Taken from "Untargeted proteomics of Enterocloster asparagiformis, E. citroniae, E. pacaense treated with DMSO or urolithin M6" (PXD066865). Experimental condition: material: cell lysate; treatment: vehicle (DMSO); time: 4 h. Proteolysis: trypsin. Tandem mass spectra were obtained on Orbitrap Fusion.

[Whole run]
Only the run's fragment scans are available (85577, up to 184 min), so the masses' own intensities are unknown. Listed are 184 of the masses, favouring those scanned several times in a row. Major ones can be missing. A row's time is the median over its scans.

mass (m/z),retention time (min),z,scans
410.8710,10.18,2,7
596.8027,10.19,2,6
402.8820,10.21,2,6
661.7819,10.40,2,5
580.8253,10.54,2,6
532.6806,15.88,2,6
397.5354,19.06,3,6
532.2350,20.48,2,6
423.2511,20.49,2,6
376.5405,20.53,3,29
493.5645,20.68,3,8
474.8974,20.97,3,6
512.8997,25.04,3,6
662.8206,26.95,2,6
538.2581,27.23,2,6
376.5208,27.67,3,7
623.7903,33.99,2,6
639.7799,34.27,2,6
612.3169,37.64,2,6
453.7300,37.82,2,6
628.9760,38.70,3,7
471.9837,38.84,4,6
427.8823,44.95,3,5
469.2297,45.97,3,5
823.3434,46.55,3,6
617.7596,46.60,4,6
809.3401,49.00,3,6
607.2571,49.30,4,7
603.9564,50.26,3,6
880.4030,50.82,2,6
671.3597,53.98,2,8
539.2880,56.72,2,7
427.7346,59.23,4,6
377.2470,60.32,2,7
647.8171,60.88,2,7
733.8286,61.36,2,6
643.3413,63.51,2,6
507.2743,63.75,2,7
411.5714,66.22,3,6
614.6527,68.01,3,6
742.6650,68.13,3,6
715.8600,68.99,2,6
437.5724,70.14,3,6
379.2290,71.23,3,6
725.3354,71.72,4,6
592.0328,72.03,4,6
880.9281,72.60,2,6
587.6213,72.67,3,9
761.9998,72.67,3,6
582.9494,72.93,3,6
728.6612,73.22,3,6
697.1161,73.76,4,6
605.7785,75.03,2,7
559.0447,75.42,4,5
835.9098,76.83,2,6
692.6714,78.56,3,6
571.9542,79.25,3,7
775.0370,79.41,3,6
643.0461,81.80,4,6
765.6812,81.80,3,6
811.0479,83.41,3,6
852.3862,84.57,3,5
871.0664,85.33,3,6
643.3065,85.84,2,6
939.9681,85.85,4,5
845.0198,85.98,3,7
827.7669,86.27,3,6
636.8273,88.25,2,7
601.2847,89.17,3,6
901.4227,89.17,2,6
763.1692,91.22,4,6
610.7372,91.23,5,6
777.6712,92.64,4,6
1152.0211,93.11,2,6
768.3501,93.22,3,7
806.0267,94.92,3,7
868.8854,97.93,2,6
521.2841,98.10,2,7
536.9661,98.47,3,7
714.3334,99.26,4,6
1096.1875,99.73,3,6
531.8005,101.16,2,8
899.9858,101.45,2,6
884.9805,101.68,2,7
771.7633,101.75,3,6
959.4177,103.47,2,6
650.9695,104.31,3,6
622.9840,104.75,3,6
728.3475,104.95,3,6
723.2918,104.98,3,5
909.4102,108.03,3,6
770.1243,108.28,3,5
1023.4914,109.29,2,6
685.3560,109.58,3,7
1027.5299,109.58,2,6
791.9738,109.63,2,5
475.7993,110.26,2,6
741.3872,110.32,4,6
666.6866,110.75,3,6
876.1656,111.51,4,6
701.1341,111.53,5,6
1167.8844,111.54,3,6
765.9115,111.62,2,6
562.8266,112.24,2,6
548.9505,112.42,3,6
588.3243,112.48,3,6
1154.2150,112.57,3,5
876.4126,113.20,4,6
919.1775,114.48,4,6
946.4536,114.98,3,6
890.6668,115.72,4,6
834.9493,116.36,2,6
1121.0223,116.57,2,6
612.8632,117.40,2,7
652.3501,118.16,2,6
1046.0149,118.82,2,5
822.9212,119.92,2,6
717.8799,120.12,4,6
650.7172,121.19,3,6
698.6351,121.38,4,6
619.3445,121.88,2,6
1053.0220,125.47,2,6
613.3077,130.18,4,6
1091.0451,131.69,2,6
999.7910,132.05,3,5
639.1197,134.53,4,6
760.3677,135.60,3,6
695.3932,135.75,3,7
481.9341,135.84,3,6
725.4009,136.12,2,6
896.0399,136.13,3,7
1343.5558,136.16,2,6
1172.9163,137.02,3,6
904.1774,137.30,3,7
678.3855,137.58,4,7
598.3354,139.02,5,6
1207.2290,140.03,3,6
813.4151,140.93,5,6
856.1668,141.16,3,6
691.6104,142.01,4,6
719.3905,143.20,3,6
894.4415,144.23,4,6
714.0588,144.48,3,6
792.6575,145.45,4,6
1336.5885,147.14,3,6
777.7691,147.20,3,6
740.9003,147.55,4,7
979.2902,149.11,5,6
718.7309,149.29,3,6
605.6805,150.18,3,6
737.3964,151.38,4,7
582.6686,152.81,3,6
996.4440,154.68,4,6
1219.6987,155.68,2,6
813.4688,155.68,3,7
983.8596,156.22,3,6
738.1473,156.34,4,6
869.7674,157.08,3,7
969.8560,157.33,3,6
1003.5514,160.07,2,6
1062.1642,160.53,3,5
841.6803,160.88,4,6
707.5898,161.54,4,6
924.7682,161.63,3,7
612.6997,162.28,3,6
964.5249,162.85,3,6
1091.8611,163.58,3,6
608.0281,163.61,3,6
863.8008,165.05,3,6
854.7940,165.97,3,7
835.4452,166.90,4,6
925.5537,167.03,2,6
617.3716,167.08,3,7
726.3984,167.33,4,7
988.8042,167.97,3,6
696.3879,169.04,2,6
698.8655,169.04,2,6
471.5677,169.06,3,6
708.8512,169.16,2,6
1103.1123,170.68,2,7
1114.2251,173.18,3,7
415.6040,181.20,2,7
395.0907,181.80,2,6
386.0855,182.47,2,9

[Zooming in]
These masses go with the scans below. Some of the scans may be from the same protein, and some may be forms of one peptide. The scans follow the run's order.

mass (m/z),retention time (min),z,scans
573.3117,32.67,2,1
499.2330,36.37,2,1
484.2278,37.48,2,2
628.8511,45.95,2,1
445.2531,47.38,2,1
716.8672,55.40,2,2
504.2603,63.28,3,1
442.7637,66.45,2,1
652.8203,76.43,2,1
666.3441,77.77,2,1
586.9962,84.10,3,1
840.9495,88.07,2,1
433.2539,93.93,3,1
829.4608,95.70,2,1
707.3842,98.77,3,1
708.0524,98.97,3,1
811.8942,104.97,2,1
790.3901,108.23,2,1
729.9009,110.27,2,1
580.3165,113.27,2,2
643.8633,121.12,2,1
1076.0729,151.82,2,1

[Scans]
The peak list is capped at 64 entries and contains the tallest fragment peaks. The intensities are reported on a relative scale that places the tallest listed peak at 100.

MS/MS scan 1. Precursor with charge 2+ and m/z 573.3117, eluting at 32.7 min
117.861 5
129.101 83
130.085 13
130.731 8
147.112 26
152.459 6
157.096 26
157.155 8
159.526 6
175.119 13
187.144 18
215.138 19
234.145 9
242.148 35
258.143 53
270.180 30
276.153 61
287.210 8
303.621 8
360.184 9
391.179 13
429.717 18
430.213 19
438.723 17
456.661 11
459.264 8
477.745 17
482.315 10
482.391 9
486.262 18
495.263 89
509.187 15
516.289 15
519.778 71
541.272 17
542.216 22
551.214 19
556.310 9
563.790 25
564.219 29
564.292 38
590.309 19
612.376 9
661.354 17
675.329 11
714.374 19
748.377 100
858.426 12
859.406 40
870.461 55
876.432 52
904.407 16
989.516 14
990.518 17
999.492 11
Fragment assignments:
| m/z | ion |
|---|---|
| 147.112 | y1 +K |
| 276.153 | y2 +E |
| 391.179 | y3 +D |
| 590.309 | y5 +AK |
| 748.377 | y7 +SA |
| 876.432 | y8 +Q |
| 438.723 | y8^2 |
| 989.516 | y9 +I |
| 495.263 | y9^2 |
| 157.096 | b2 +GV |
| 270.180 | b3 +I |
| 556.310 | b6 +QSA |
| 870.461 | b9 +AKD |
| 999.492 | b10 +E |
| 130.085 | y1-NH3 |
| 258.143 | y2-H2O |
| 858.426 | y8-H2O |
| 859.406 | y8-NH3 |
| 429.717 | y8-H2O^2 |
| 430.213 | y8-NH3^2 |
| 486.262 | y9-H2O^2 |
| 129.101 | a2 |
| 242.148 | int. IQ |
| 990.518 | y9 iso1 |
Proposed peptides:
  GVIQSAAKDEK (prob. 99%)

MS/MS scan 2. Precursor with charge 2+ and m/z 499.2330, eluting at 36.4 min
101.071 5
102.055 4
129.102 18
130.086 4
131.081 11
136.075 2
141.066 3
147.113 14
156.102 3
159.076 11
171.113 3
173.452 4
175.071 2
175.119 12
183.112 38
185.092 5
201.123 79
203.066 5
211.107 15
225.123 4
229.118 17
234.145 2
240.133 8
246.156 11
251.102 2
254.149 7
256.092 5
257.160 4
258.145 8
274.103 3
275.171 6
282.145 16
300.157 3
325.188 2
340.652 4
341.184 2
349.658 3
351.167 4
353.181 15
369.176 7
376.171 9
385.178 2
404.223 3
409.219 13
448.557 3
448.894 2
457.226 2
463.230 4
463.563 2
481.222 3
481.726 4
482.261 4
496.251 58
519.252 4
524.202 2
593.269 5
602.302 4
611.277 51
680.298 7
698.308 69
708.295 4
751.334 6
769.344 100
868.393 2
Fragment assignments:
| m/z | ion |
|---|---|
| 175.119 | y1 +R |
| 246.156 | y2 +A |
| 409.219 | y3 +Y |
| 496.251 | y4 +S |
| 611.277 | y5 +D |
| 698.308 | y6 +S |
| 349.658 | y6^2 |
| 769.344 | y7 +A |
| 385.178 | y7^2 |
| 229.118 | b2 +EV |
| 300.157 | b3 +A |
| 593.269 | y5-H2O |
| 680.298 | y6-H2O |
| 340.652 | y6-H2O^2 |
| 751.334 | y7-H2O |
| 376.171 | y7-H2O^2 |
| 211.107 | b2-H2O |
| 282.145 | b3-H2O |
| 369.176 | b4-H2O |
| 102.055 | a1 |
| 201.123 | a2 |
| 131.081 | int. AS-CO |
| 141.066 | int. AS-H2O |
| 159.076 | int. AS |
| 171.113 | int. VA |
| 175.071 | int. SD-CO |
| 203.066 | int. SD |
| 240.133 | int. VAS-H2O |
| 251.102 | int. SY |
| 256.092 | int. ASD-H2O |
| 258.145 | int. VAS |
| 274.103 | int. ASD |
| 136.075 | Imm-Y |
Proposed peptides:
  EVASDSYAR (prob. 99%)

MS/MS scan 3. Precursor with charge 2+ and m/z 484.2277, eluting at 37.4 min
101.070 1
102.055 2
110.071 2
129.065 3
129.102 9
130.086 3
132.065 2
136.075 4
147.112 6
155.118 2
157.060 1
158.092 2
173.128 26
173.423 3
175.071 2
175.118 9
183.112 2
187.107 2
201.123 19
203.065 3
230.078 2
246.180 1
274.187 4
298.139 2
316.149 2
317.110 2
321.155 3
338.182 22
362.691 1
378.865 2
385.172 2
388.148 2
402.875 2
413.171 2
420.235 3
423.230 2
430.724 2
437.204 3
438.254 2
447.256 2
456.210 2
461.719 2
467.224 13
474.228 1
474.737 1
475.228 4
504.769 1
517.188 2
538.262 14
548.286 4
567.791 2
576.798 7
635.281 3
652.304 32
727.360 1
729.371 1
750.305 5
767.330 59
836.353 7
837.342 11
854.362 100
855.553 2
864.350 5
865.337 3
Fragment assignments:
| m/z | ion |
|---|---|
| 175.118 | y1 +R |
| 338.182 | y2 +Y |
| 467.224 | y3 +E |
| 538.262 | y4 +A |
| 652.304 | y5 +N |
| 767.330 | y6 +D |
| 854.362 | y7 +S |
| 201.123 | b2 +IS |
| 316.149 | b3 +D |
| 158.092 | y1-NH3 |
| 321.155 | y2-NH3 |
| 635.281 | y5-NH3 |
| 750.305 | y6-NH3 |
| 836.353 | y7-H2O |
| 837.342 | y7-NH3 |
| 183.112 | b2-H2O |
| 298.139 | b3-H2O |
| 173.128 | a2 |
| 175.071 | int. SD-CO |
| 203.065 | int. SD |
| 230.078 | int. DN |
| 317.110 | int. SDN |
| 388.148 | int. SDNA |
| 102.055 | Imm-E |
| 136.075 | Imm-Y |
Proposed peptides:
  ISDNAEYR (prob. 99%)

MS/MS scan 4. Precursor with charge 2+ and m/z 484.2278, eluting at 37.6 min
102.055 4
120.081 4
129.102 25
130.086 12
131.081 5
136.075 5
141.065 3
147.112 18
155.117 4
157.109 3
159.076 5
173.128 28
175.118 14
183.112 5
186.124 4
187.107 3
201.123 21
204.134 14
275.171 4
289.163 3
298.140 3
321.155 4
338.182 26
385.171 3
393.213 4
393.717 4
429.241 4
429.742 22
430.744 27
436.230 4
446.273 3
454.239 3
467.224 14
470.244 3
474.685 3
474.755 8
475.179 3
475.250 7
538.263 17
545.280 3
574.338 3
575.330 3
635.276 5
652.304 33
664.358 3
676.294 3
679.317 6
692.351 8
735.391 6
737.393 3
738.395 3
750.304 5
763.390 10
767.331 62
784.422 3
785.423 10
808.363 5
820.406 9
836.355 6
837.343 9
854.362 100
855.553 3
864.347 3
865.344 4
Same precursor as scan 3 and at about the same time. The peaks in common include that scan's b2, y1, y2, y3, y4, y5, y6 and y7.
Fragment assignments:
| m/z | ion |
|---|---|
| 175.118 | y1 +R |
| 338.182 | y2 +Y |
| 467.224 | y3 +E |
| 538.263 | y4 +A |
| 652.304 | y5 +N |
| 767.331 | y6 +D |
| 854.362 | y7 +S |
| 201.123 | b2 +IS |
| 157.109 | y1-H2O |
| 321.155 | y2-NH3 |
| 635.276 | y5-NH3 |
| 750.304 | y6-NH3 |
| 836.355 | y7-H2O |
| 837.343 | y7-NH3 |
| 183.112 | b2-H2O |
| 298.140 | b3-H2O |
| 173.128 | a2 |
| 102.055 | Imm-E |
| 136.075 | Imm-Y |
Proposed peptides:
  ISDNAEYR (prob. 99%)

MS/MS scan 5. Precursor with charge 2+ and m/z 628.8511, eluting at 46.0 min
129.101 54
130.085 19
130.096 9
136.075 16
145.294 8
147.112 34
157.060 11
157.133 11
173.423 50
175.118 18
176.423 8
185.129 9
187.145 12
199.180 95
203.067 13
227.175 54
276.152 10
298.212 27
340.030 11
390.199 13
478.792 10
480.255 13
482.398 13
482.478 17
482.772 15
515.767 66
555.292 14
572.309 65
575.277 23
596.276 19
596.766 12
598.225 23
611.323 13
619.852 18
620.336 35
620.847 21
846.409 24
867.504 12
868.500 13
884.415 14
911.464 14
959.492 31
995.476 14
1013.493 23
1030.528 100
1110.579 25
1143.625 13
Fragment assignments:
| m/z | ion |
|---|---|
| 147.112 | y1 +K |
| 276.152 | y2 +E |
| 390.199 | y3 +N |
| 846.409 | y7 |
| 959.492 | y8 +L |
| 480.255 | y8^2 |
| 1030.528 | y9 +A |
| 515.767 | y9^2 |
| 1143.625 | y10 +L |
| 572.309 | y10^2 |
| 227.175 | b2 +IL |
| 298.212 | b3 +A |
| 867.504 | b8 |
| 1110.579 | b10 +NE |
| 129.101 | y1-H2O |
| 130.085 | y1-NH3 |
| 1013.493 | y9-NH3 |
| 482.772 | b9-NH3^2 |
| 199.180 | a2 |
| 619.852 | p-H2O^2 |
| 620.336 | p-NH3^2 |
| 157.133 | int. LA-CO |
| 185.129 | int. LA |
Proposed peptides:
  ILALNRGENEK (prob. 99%)

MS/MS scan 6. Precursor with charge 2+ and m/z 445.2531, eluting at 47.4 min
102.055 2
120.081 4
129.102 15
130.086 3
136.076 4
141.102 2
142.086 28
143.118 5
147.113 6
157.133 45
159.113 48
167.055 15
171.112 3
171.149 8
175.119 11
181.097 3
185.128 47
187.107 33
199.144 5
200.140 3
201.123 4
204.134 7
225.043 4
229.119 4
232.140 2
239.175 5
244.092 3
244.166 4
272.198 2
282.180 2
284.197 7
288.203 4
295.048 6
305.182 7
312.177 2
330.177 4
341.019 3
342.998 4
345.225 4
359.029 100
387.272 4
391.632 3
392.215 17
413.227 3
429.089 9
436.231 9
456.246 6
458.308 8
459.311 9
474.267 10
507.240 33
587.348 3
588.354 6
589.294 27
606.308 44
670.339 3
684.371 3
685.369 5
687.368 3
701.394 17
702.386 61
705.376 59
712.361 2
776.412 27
Fragment assignments:
| m/z | ion |
|---|---|
| 147.113 | y1 +K |
| 204.134 | y2 +G |
| 305.182 | y3 +T |
| 392.215 | y4 +S |
| 507.240 | y5 +D |
| 606.308 | y6 +V |
| 705.376 | y7 +V |
| 776.412 | y8 +A |
| 185.128 | b2 +LA |
| 284.197 | b3 +V |
| 129.102 | y1-H2O |
| 130.086 | y1-NH3 |
| 187.107 | y2-NH3 |
| 687.368 | y7-H2O |
| 157.133 | a2 |
| 143.118 | int. AV-CO |
| 171.112 | int. AV |
| 171.149 | int. VV-CO |
| 199.144 | int. VV |
Proposed peptides:
  LAVVDSTGK (prob. 99%)

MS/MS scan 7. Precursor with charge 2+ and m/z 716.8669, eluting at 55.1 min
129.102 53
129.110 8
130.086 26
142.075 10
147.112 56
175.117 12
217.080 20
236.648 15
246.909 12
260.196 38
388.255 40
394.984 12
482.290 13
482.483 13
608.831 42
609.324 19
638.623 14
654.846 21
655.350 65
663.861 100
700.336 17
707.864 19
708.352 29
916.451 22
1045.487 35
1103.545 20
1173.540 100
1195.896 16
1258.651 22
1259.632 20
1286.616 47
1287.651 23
Fragment assignments:
| m/z | ion |
|---|---|
| 147.112 | y1 +K |
| 260.196 | y2 +I |
| 388.255 | y4 +GA |
| 608.831 | y11^2 |
| 217.080 | b2 +SE |
| 916.451 | b8 |
| 1045.487 | b9 +E |
| 1173.540 | b11 +GA |
| 1286.616 | b12 +I |
| 129.102 | y1-H2O |
| 130.086 | y1-NH3 |
| 707.864 | p-H2O^2 |
| 708.352 | p-NH3^2 |
Proposed peptides:
  SELTERAEEGAIK (prob. 85%)
  anything else (prob. 15%)

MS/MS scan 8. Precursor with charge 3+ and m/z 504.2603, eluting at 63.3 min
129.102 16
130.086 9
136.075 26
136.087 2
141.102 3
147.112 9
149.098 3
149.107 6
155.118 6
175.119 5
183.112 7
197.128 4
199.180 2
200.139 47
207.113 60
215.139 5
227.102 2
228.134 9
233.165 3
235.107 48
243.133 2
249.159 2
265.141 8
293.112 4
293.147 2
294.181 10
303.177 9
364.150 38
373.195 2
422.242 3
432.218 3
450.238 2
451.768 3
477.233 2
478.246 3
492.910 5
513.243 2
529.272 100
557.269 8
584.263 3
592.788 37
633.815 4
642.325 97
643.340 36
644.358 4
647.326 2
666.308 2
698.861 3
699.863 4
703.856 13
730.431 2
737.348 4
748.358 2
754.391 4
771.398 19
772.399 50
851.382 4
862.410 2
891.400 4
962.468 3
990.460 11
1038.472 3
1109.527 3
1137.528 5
Fragment assignments:
| m/z | ion |
|---|---|
| 147.112 | y1 +K |
| 294.181 | y2 +F |
| 183.112 | y3^2 +A |
| 422.242 | y4 +G |
| 557.269 | y9^2 |
| 592.788 | y10^2 +A |
| 642.325 | y11^2 +V |
| 698.861 | y12^2 +I |
| 228.134 | b2 +NI |
| 129.102 | y1-H2O |
| 130.086 | y1-NH3 |
| 633.815 | y11-NH3^2 |
| 200.139 | a2 |
| 136.075 | Imm-Y |
Proposed peptides:
  NIVAYREENGAFK (prob. 99%)
Looks chimeric with: AYEIPEAGR, charge 2, m/z 503.25; its peaks: y1 175.119, b2 235.107, y3 303.177, b3 364.150, y4 432.218, b4 477.233, y5 529.272, y7 771.398

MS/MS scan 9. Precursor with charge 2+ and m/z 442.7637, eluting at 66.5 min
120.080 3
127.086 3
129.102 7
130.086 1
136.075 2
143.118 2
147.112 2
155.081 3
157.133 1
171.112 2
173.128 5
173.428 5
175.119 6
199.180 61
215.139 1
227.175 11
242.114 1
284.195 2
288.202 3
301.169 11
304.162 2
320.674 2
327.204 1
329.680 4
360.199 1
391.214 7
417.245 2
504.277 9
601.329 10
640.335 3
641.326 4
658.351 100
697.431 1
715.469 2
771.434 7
Fragment assignments:
| m/z | ion |
|---|---|
| 175.119 | y1 +R |
| 304.162 | y2 +E |
| 417.245 | y3 +I |
| 504.277 | y4 +S |
| 601.329 | y5 +P |
| 301.169 | y5^2 |
| 658.351 | y6 +G |
| 329.680 | y6^2 |
| 771.434 | y7 +I |
| 227.175 | b2 +LI |
| 284.195 | b3 +G |
| 640.335 | y6-H2O |
| 641.326 | y6-NH3 |
| 320.674 | y6-H2O^2 |
| 199.180 | a2 |
| 127.086 | int. GP-CO |
| 143.118 | int. IG-CO |
| 155.081 | int. GP |
| 171.112 | int. IG |
| 242.114 | int. GPS |
Proposed peptides:
  LIGPSIER (prob. 99%)

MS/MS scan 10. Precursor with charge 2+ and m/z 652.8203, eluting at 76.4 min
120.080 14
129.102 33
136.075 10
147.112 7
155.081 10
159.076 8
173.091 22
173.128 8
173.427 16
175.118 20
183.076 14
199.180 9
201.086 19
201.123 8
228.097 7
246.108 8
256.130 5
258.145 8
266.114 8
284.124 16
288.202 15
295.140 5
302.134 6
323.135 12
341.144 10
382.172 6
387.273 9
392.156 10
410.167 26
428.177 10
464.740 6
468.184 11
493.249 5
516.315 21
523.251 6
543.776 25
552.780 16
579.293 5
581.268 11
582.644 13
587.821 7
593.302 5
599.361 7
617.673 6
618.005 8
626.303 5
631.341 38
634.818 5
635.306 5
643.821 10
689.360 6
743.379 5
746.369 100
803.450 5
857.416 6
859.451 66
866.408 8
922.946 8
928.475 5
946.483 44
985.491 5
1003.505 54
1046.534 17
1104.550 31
Fragment assignments:
| m/z | ion |
|---|---|
| 175.118 | y1 +R |
| 288.202 | y2 +L |
| 387.273 | y3 +V |
| 516.315 | y4 +E |
| 631.341 | y5 +D |
| 746.369 | y6 +D |
| 859.451 | y7 +L |
| 946.483 | y8 +S |
| 1003.505 | y9 +G |
| 1104.550 | y10 +T |
| 552.780 | y10^2 |
| 201.086 | b2 +EA |
| 302.134 | b3 +T |
| 928.475 | y8-H2O |
| 464.740 | y8-H2O^2 |
| 985.491 | y9-H2O |
| 493.249 | y9-H2O^2 |
| 543.776 | y10-H2O^2 |
| 579.293 | y11-H2O^2 |
| 183.076 | b2-H2O |
| 284.124 | b3-H2O |
| 341.144 | b4-H2O |
| 428.177 | b5-H2O |
| 173.091 | a2 |
| 643.821 | p-H2O^2 |
| 159.076 | int. TG |
| 173.128 | int. SL-CO |
| 201.123 | int. SL |
| 228.097 | int. TGS-H2O |
| 246.108 | int. TGS |
| 258.145 | int. GSL |
Proposed peptides:
  EATGSLDDEVLR (prob. 99%)

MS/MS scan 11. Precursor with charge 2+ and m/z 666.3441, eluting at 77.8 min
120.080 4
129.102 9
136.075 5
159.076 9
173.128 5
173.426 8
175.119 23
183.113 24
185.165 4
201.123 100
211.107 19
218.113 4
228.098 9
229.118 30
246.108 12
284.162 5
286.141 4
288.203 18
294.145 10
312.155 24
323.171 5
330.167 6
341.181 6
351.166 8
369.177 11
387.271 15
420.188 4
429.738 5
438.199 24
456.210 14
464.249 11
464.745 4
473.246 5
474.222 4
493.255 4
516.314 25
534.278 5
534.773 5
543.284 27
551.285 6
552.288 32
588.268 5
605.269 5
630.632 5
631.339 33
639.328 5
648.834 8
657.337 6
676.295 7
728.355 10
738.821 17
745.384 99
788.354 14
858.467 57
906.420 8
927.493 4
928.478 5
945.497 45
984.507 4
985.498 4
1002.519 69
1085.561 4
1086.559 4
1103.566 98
Fragment assignments:
| m/z | ion |
|---|---|
| 175.119 | y1 +R |
| 288.203 | y2 +L |
| 387.271 | y3 +V |
| 516.314 | y4 +E |
| 631.339 | y5 +D |
| 745.384 | y6 +N |
| 858.467 | y7 +L |
| 429.738 | y7^2 |
| 945.497 | y8 +S |
| 1002.519 | y9 +G |
| 1103.566 | y10 +T |
| 552.288 | y10^2 |
| 229.118 | b2 +EV |
| 330.167 | b3 +T |
| 474.222 | b5 +GS |
| 728.355 | y6-NH3 |
| 927.493 | y8-H2O |
| 928.478 | y8-NH3 |
| 464.249 | y8-H2O^2 |
| 464.745 | y8-NH3^2 |
| 984.507 | y9-H2O |
| 985.498 | y9-NH3 |
| 493.255 | y9-NH3^2 |
| 1085.561 | y10-H2O |
| 543.284 | y10-H2O^2 |
| 211.107 | b2-H2O |
| 312.155 | b3-H2O |
| 369.177 | b4-H2O |
| 456.210 | b5-H2O |
| 201.123 | a2 |
| 657.337 | p-H2O^2 |
| 159.076 | int. TG |
| 228.098 | int. TGS-H2O |
| 246.108 | int. TGS |
| 1086.559 | y10-H2O iso1 |
Proposed peptides:
  EVTGSLNDEVLR (prob. 99%)

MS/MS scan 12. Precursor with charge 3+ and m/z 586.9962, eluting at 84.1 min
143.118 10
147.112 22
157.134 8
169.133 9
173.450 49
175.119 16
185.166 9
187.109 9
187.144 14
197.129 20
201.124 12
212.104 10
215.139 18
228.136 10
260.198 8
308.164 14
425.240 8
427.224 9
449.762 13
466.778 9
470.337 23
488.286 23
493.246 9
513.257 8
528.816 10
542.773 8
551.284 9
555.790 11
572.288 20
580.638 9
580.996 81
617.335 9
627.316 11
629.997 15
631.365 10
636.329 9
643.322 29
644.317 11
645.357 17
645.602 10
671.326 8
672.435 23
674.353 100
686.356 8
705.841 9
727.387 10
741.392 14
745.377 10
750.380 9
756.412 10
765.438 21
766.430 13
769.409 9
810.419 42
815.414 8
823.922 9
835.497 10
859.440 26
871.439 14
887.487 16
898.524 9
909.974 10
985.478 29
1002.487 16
Fragment assignments:
| m/z | ion |
|---|---|
| 147.112 | y1 +K |
| 260.198 | y2 +L |
| 187.144 | y3^2 +L |
| 470.337 | y4 +P |
| 672.435 | y6 +TT |
| 835.497 | y7 +Y |
| 466.778 | y8^2 +P |
| 765.438 | y13^2 |
| 212.104 | b2-H2O |
| 425.240 | b4-NH3 |
| 810.419 | b7-NH3 |
| 636.329 | b11-H2O^2 |
| 741.392 | b13-H2O^2 |
| 580.996 | p-H2O^3 |
Proposed peptides:
  QTIVRDNPYTTPLLK (prob. 99%)

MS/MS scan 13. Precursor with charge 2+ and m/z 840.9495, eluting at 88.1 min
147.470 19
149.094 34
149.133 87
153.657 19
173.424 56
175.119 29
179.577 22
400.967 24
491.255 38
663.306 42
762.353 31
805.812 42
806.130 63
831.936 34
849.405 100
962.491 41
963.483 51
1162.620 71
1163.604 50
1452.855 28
Fragment assignments:
| m/z | ion |
|---|---|
| 175.119 | y1 +R |
| 491.255 | y5 |
| 663.306 | y7 +GN(deam) |
| 849.405 | y9 +SV |
| 962.491 | y10 +I |
| 831.936 | p-H2O^2 |
Proposed peptides:
  KYNISLISVGN(deam)GTASR (prob. 90%)

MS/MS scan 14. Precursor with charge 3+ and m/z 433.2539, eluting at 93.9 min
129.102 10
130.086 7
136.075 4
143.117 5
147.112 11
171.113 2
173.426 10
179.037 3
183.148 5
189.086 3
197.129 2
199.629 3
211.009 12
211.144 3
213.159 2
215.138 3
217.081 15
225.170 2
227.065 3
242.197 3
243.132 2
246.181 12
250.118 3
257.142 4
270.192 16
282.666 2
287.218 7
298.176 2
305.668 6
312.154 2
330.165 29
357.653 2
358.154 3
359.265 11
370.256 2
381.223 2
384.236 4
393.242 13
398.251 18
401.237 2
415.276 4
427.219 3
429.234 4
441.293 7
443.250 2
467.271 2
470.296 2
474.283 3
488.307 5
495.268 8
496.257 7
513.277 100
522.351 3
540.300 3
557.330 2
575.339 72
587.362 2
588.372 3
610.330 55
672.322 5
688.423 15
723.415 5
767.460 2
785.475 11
Fragment assignments:
| m/z | ion |
|---|---|
| 147.112 | y1 +K |
| 246.181 | y2 +V |
| 359.265 | y3 +L |
| 488.307 | y4 +E |
| 575.339 | y5 +S |
| 688.423 | y6 +L |
| 785.475 | y7 +P |
| 393.242 | y7^2 |
| 270.192 | b2 +RL |
| 398.251 | b3 +Q |
| 199.629 | b3^2 |
| 513.277 | b4 +D |
| 257.142 | b4^2 |
| 610.330 | b5 +P |
| 305.668 | b5^2 |
| 723.415 | b6 +L |
| 129.102 | y1-H2O |
| 130.086 | y1-NH3 |
| 470.296 | y4-H2O |
| 557.330 | y5-H2O |
| 767.460 | y7-H2O |
| 384.236 | y7-H2O^2 |
| 381.223 | b3-NH3 |
| 495.268 | b4-H2O |
| 242.197 | a2 |
| 370.256 | a3 |
| 183.148 | int. PL-CO |
| 189.086 | int. SE-CO |
| 211.144 | int. PL |
| 213.159 | int. LV |
| 215.138 | int. EL-CO |
| 217.081 | int. SE |
| 243.132 | int. EL |
| 298.176 | int. PLS |
| 312.154 | int. LSE-H2O |
| 330.165 | int. LSE |
| 427.219 | int. PLSE |
| 429.234 | int. SELV |
| 443.250 | int. LSEL |
| 540.300 | int. PLSEL |
Proposed peptides:
  RLQDPLSELVK (prob. 99%)

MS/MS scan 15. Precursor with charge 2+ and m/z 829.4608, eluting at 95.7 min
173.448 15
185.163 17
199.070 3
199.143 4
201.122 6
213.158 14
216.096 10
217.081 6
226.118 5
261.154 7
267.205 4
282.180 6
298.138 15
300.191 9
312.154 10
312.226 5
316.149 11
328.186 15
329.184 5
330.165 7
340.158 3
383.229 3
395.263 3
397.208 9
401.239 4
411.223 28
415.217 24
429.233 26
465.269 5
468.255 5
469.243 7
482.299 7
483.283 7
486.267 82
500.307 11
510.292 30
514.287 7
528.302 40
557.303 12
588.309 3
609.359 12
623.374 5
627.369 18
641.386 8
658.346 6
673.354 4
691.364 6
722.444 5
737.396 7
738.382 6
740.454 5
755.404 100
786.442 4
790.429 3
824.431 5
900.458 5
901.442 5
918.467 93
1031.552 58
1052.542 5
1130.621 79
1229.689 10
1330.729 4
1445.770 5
Fragment assignments:
| m/z | ion |
|---|---|
| 261.154 | y2 +NK |
| 486.267 | y4 +PQ |
| 557.303 | y5 +A |
| 658.346 | y6 +T |
| 755.404 | y7 +P |
| 918.467 | y8 +Y |
| 1031.552 | y9 +I |
| 1130.621 | y10 +V |
| 1229.689 | y11 +V |
| 1330.729 | y12 +T |
| 1445.770 | y13 +D |
| 213.158 | b2 +VL |
| 328.186 | b3 +D |
| 429.233 | b4 +T |
| 528.302 | b5 +V |
| 627.369 | b6 +V |
| 740.454 | b7 +I |
| 468.255 | y4-H2O |
| 469.243 | y4-NH3 |
| 737.396 | y7-H2O |
| 738.382 | y7-NH3 |
| 900.458 | y8-H2O |
| 901.442 | y8-NH3 |
| 411.223 | b4-H2O |
| 510.292 | b5-H2O |
| 609.359 | b6-H2O |
| 722.444 | b7-H2O |
| 185.163 | a2 |
| 300.191 | a3 |
| 401.239 | a4 |
| 500.307 | a5 |
| 199.070 | int. DT-H2O |
| 199.143 | int. VV |
| 201.122 | int. TV |
| 217.081 | int. DT |
| 226.118 | int. PQ |
| 298.138 | int. DTV-H2O |
| 312.154 | int. LDT-H2O |
| 312.226 | int. VVI |
| 316.149 | int. DTV |
| 330.165 | int. LDT |
| 415.217 | int. DTVV |
Proposed peptides:
  VLDTVVIYPTAPQNK (prob. 99%)
Looks chimeric with: SQIFSTAADNQTAVDIHVVQGER, charge 3, m/z 829.41; its peaks: b2 216.096, b3 329.184, y5 588.309, y7 824.431, y9 1052.542

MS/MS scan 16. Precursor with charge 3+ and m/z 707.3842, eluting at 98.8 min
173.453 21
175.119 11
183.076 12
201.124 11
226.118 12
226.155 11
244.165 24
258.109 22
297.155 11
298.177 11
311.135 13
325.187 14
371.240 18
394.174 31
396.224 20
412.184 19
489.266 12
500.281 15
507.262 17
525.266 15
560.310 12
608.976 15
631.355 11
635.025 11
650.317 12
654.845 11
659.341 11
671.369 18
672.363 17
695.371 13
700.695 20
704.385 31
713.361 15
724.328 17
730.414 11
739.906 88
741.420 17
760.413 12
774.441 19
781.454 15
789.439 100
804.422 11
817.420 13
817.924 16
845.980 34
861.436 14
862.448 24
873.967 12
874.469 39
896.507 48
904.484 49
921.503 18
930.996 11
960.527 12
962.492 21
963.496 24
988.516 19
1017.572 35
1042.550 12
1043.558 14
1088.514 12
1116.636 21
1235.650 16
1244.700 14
Fragment assignments:
| m/z | ion |
|---|---|
| 244.165 | y2 +PK |
| 654.845 | y10^2 |
| 704.385 | y11^2 +V |
| 739.906 | y12^2 +A |
| 789.439 | y13^2 +V |
| 845.980 | y14^2 +L |
| 896.507 | y15^2 +T |
| 960.527 | y16^2 +Q |
| 226.155 | y2-H2O |
| 183.076 | b2-H2O |
| 311.135 | b3-H2O |
| 412.184 | b4-H2O |
| 525.266 | b5-H2O |
| 695.371 | b7-H2O |
Proposed peptides:
  EAQTLVAVEDLYRPYKPK (prob. 90%)

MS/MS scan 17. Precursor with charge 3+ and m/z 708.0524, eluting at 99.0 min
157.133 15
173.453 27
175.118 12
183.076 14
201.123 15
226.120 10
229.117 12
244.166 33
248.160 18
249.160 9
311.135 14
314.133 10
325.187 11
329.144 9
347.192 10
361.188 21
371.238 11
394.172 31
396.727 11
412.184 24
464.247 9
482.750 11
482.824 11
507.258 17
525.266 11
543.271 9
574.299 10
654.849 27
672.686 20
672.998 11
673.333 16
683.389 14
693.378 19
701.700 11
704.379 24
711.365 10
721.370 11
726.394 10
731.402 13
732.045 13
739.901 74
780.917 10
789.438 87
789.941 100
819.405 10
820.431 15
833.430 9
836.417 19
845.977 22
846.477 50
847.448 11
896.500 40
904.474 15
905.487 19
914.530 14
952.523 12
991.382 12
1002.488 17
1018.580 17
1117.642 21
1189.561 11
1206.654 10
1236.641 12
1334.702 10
Fragment assignments:
| m/z | ion |
|---|---|
| 244.166 | y2 +PK |
| 654.849 | y10^2 |
| 704.379 | y11^2 +V |
| 739.901 | y12^2 +A |
| 789.438 | y13^2 +V |
| 845.977 | y14^2 +L |
| 896.500 | y15^2 +T |
| 329.144 | b3 +EAQ |
| 543.271 | b5 +TL |
| 780.917 | y13-NH3^2 |
| 183.076 | b2-H2O |
| 311.135 | b3-H2O |
| 412.184 | b4-H2O |
| 525.266 | b5-H2O |
| 701.700 | p-NH3^3 |
| 789.941 | y13^2 iso1 |
| 846.477 | y14^2 iso1 |
Proposed peptides:
  EAQTLVAVEDLYRPYKPK picked at isotope +2 (prob. 90%)

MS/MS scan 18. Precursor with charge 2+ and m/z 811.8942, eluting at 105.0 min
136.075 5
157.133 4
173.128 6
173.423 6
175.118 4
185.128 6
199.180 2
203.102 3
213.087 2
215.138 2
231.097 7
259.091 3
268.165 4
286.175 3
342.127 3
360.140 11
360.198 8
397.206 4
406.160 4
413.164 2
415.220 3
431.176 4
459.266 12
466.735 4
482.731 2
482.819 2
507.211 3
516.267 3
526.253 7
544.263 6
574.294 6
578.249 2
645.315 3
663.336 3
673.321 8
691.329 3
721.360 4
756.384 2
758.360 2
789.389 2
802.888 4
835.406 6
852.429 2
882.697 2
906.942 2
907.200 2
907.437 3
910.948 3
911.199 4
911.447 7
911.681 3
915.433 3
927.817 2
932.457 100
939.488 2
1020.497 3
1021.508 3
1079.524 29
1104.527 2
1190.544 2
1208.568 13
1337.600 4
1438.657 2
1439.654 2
Fragment assignments:
| m/z | ion |
|---|---|
| 175.118 | y1 +R |
| 360.198 | y3 +GQ |
| 459.266 | y4 +V |
| 574.294 | y5 +D |
| 721.360 | y6 +F |
| 835.406 | y7 +N |
| 932.457 | y8 +P |
| 466.735 | y8^2 |
| 1079.524 | y9 +F |
| 1208.568 | y10 +E |
| 1337.600 | y11 +E |
| 1438.657 | y12 +T |
| 185.128 | b2 +LA |
| 286.175 | b3 +T |
| 415.220 | b4 +E |
| 544.263 | b5 +E |
| 691.329 | b6 +F |
| 915.433 | y8-NH3 |
| 1190.544 | y10-H2O |
| 268.165 | b3-H2O |
| 397.206 | b4-H2O |
| 526.253 | b5-H2O |
| 673.321 | b6-H2O |
| 157.133 | a2 |
| 516.267 | a5 |
| 663.336 | a6 |
| 802.888 | p-H2O^2 |
| 203.102 | int. TE-CO |
| 213.087 | int. TE-H2O |
| 231.097 | int. TE |
| 259.091 | int. EE |
| 342.127 | int. TEE-H2O |
| 360.140 | int. TEE |
| 406.160 | int. EEF |
| 431.176 | int. ATEE |
| 507.211 | int. TEEF |
| 1439.654 | y12 iso1 |
Proposed peptides:
  LATEEFPNFDVGQR (prob. 99%)

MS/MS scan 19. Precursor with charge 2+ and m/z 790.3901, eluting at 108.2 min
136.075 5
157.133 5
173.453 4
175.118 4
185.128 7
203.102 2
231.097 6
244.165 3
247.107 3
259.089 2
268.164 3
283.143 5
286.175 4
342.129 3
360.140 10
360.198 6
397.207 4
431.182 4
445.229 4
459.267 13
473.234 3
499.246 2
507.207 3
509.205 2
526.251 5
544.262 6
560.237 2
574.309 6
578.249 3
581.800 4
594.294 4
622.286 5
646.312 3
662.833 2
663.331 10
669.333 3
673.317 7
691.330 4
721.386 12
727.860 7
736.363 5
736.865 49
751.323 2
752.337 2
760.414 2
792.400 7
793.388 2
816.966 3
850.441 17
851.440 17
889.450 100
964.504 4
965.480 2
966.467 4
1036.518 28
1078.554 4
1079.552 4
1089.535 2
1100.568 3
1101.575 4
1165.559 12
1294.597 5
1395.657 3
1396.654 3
Fragment assignments:
| m/z | ion |
|---|---|
| 175.118 | y1 +R |
| 360.198 | y3 +GQ |
| 459.267 | y4 +V |
| 792.400 | y7 +AFD |
| 889.450 | y8 +P |
| 445.229 | y8^2 |
| 1036.518 | y9 +F |
| 1165.559 | y10 +E |
| 1294.597 | y11 +E |
| 1395.657 | y12 +T |
| 185.128 | b2 +LA |
| 286.175 | b3 +T |
| 544.262 | b5 +EE |
| 691.330 | b6 +F |
| 268.164 | b3-H2O |
| 397.207 | b4-H2O |
| 526.251 | b5-H2O |
| 673.317 | b6-H2O |
| 157.133 | a2 |
| 663.331 | a6 |
| 203.102 | int. TE-CO |
| 231.097 | int. TE |
| 342.129 | int. TEE-H2O |
| 360.140 | int. TEE |
| 507.207 | int. TEEF |
| 1396.654 | y12 iso1 |
Proposed peptides:
  LATEEFPAFDVGQR (prob. 99%)

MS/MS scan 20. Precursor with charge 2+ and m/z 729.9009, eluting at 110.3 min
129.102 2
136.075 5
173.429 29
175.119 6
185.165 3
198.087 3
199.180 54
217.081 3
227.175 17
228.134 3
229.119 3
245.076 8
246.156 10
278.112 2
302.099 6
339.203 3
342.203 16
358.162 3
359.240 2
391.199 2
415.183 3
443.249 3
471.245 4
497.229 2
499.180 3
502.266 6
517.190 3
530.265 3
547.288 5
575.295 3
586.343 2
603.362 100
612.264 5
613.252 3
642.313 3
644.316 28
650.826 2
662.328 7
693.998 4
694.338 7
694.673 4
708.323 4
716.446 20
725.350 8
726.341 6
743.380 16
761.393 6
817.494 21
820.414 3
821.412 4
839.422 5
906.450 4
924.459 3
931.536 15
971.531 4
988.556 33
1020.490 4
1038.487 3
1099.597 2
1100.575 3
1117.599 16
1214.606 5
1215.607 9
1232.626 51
Fragment assignments:
| m/z | ion |
|---|---|
| 175.119 | y1 +R |
| 246.156 | y2 +A |
| 359.240 | y3 +I |
| 603.362 | y5 +PF |
| 716.446 | y6 +I |
| 817.494 | y7 +T |
| 931.536 | y8 +N |
| 988.556 | y9 +G |
| 1117.599 | y10 +E |
| 1232.626 | y11 +D |
| 227.175 | b2 +LI |
| 342.203 | b3 +D |
| 471.245 | b4 +E |
| 642.313 | b6 +GN |
| 971.531 | y9-NH3 |
| 1099.597 | y10-H2O |
| 1214.606 | y11-H2O |
| 1215.607 | y11-NH3 |
| 725.350 | b7-H2O |
| 839.422 | b8-NH3 |
| 199.180 | a2 |
| 443.249 | a4 |
| 217.081 | int. DE-CO |
| 229.119 | int. ID |
| 245.076 | int. DE |
| 302.099 | int. DEG |
| 358.162 | int. IDE |
| 415.183 | int. IDEG |
Proposed peptides:
  LIDEGNTIPFIAR (prob. 99%)

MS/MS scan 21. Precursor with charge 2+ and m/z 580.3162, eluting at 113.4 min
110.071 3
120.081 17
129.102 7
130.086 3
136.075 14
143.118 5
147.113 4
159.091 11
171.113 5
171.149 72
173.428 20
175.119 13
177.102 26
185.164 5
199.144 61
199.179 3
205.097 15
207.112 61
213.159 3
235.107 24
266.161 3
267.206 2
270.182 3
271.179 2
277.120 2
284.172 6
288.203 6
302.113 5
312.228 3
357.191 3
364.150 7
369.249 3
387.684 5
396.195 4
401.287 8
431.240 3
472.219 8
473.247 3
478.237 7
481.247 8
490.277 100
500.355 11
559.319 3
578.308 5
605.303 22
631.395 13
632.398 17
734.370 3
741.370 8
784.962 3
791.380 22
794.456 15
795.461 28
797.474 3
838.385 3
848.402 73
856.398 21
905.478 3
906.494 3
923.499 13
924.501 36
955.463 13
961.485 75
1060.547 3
Fragment assignments:
| m/z | ion |
|---|---|
| 175.119 | y1 +R |
| 490.277 | y4 +PAF |
| 605.303 | y5 +D |
| 791.380 | y6 +W |
| 396.195 | y6^2 |
| 848.402 | y7 +G |
| 961.485 | y8 +L |
| 481.247 | y8^2 |
| 1060.547 | y9 +V |
| 199.144 | b2 +VV |
| 312.228 | b3 +L |
| 369.249 | b4 +G |
| 473.247 | y4-NH3 |
| 387.684 | y6-NH3^2 |
| 171.149 | a2 |
| 143.118 | int. LG-CO |
| 171.113 | int. LG |
| 185.164 | int. VL-CO |
| 213.159 | int. VL |
| 270.182 | int. VLG |
| 302.113 | int. WD |
| 357.191 | int. LGW |
| 472.219 | int. LGWD |
| 120.081 | Imm-F |
| 159.091 | Imm-W |
Proposed peptides:
  VVLGWDPAFR (prob. 99%)
Looks chimeric with: SFEYMVIIR, charge 2, m/z 579.30; its peaks: b2 235.107, y2 288.203, b3 364.150, y3 401.287, y4 500.355, y5 631.395, y6 794.456, y7 923.499

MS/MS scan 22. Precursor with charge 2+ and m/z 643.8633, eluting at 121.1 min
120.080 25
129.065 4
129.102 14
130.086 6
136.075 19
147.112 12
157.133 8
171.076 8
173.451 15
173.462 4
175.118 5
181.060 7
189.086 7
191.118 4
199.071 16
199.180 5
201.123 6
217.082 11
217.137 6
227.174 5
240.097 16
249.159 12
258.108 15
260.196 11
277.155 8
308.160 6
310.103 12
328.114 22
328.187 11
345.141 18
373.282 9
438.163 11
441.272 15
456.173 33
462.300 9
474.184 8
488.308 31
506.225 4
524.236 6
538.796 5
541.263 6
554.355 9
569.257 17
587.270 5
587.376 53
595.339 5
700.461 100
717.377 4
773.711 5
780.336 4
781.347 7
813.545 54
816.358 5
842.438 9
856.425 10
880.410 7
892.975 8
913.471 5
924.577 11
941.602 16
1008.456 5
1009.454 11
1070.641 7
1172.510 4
Fragment assignments:
| m/z | ion |
|---|---|
| 147.112 | y1 +K |
| 260.196 | y2 +L |
| 373.282 | y3 +L |
| 488.308 | y4 +D |
| 587.376 | y5 +V |
| 700.461 | y6 +I |
| 813.545 | y7 +I |
| 941.602 | y8 +Q |
| 1070.641 | y9 +E |
| 217.082 | b2 +ES |
| 474.184 | b4 +EQ |
| 587.270 | b5 +I |
| 129.102 | y1-H2O |
| 130.086 | y1-NH3 |
| 924.577 | y8-NH3 |
| 462.300 | y8-H2O^2 |
| 199.071 | b2-H2O |
| 328.114 | b3-H2O |
| 456.173 | b4-H2O |
| 569.257 | b5-H2O |
| 189.086 | a2 |
| 199.180 | int. II-CO |
| 227.174 | int. II |
| 240.097 | int. EQ-H2O |
| 258.108 | int. EQ |
| 328.187 | int. IVD |
| 345.141 | int. SEQ |
| 441.272 | int. IIVD |
Proposed peptides:
  ESEQIIVDLLK (prob. 99%)

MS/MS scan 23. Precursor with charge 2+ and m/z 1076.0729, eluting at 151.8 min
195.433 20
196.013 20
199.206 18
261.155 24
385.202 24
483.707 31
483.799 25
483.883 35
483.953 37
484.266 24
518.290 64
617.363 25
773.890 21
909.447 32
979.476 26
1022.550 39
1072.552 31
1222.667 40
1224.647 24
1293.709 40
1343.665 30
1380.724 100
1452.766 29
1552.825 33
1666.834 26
Fragment assignments:
| m/z | ion |
|---|---|
| 261.155 | y2 +NK |
| 518.290 | y5 +SGI |
| 617.363 | y6 +V |
| 1022.550 | y9 +LEY |
| 1222.667 | y11 +SL |
| 1293.709 | y12 +A |
| 1380.724 | y13 +S |
| 1552.825 | y15 +TA |
| 1666.834 | y16 +N |
| 1224.647 | b13-NH3 |
Proposed peptides:
  VGVDLNTASASLLEYVSGINK picked at isotope +1 (prob. 90%)

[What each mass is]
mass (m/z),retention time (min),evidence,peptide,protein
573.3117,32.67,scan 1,GVIQSAAKDEK,S1 motif domain-containing protein (A0ABV2FX41)
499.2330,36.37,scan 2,EVASDSYAR,S1 motif domain-containing protein (A0ABV2FX41)
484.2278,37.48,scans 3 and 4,ISDNAEYR,S1 motif domain-containing protein (A0ABV2FX41)
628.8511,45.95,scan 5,ILALNRGENEK,S1 motif domain-containing protein (A0ABV2FX41)
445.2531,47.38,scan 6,LAVVDSTGK,S1 motif domain-containing protein (A0ABV2FX41)
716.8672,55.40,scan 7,SELTERAEEGAIK,S1 motif domain-containing protein (A0ABV2FX41)
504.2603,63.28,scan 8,NIVAYREENGAFK,S1 motif domain-containing protein (A0ABV2FX41)
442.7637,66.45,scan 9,LIGPSIER,S1 motif domain-containing protein (A0ABV2FX41)
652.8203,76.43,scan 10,EATGSLDDEVLR,a variant or close relative of S1 motif domain-containing protein (A0ABV2FX41)
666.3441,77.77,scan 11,EVTGSLNDEVLR,S1 motif domain-containing protein (A0ABV2FX41)
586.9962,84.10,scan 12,QTIVRDNPYTTPLLK,S1 motif domain-containing protein (A0ABV2FX41)
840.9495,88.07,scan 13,KYNISLISVGN(deam)GTASR,S1 motif domain-containing protein (A0ABV2FX41)
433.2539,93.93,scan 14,RLQDPLSELVK,S1 motif domain-containing protein (A0ABV2FX41)
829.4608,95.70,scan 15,VLDTVVIYPTAPQNK,S1 motif domain-containing protein (A0ABV2FX41)
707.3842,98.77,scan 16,EAQTLVAVEDLYRPYKPK,S1 motif domain-containing protein (A0ABV2FX41)
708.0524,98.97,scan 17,EAQTLVAVEDLYRPYKPK picked at isotope +2,S1 motif domain-containing protein (A0ABV2FX41)
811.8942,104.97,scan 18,LATEEFPNFDVGQR,a variant or close relative of S1 motif domain-containing protein (A0ABV2FX41)
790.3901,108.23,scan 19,LATEEFPAFDVGQR,S1 motif domain-containing protein (A0ABV2FX41)
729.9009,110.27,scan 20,LIDEGNTIPFIAR,S1 motif domain-containing protein (A0ABV2FX41)
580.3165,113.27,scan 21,VVLGWDPAFR,S1 motif domain-containing protein (A0ABV2FX41)
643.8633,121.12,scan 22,ESEQIIVDLLK,S1 motif domain-containing protein (A0ABV2FX41)
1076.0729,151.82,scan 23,VGVDLNTASASLLEYVSGINK picked at isotope +1,S1 motif domain-containing protein (A0ABV2FX41)

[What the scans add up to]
- Scans 1, 2, 3, 4, 5, 6, 7, 8, 9, 10, 11, 12, 13, 14, 15, 16, 17, 18, 19, 20, 21, 22 and 23: 21 peptides of S1 motif domain-containing protein (ABID13_002227, A0ABV2FX41, Enterocloster citroniae) or of its close relatives.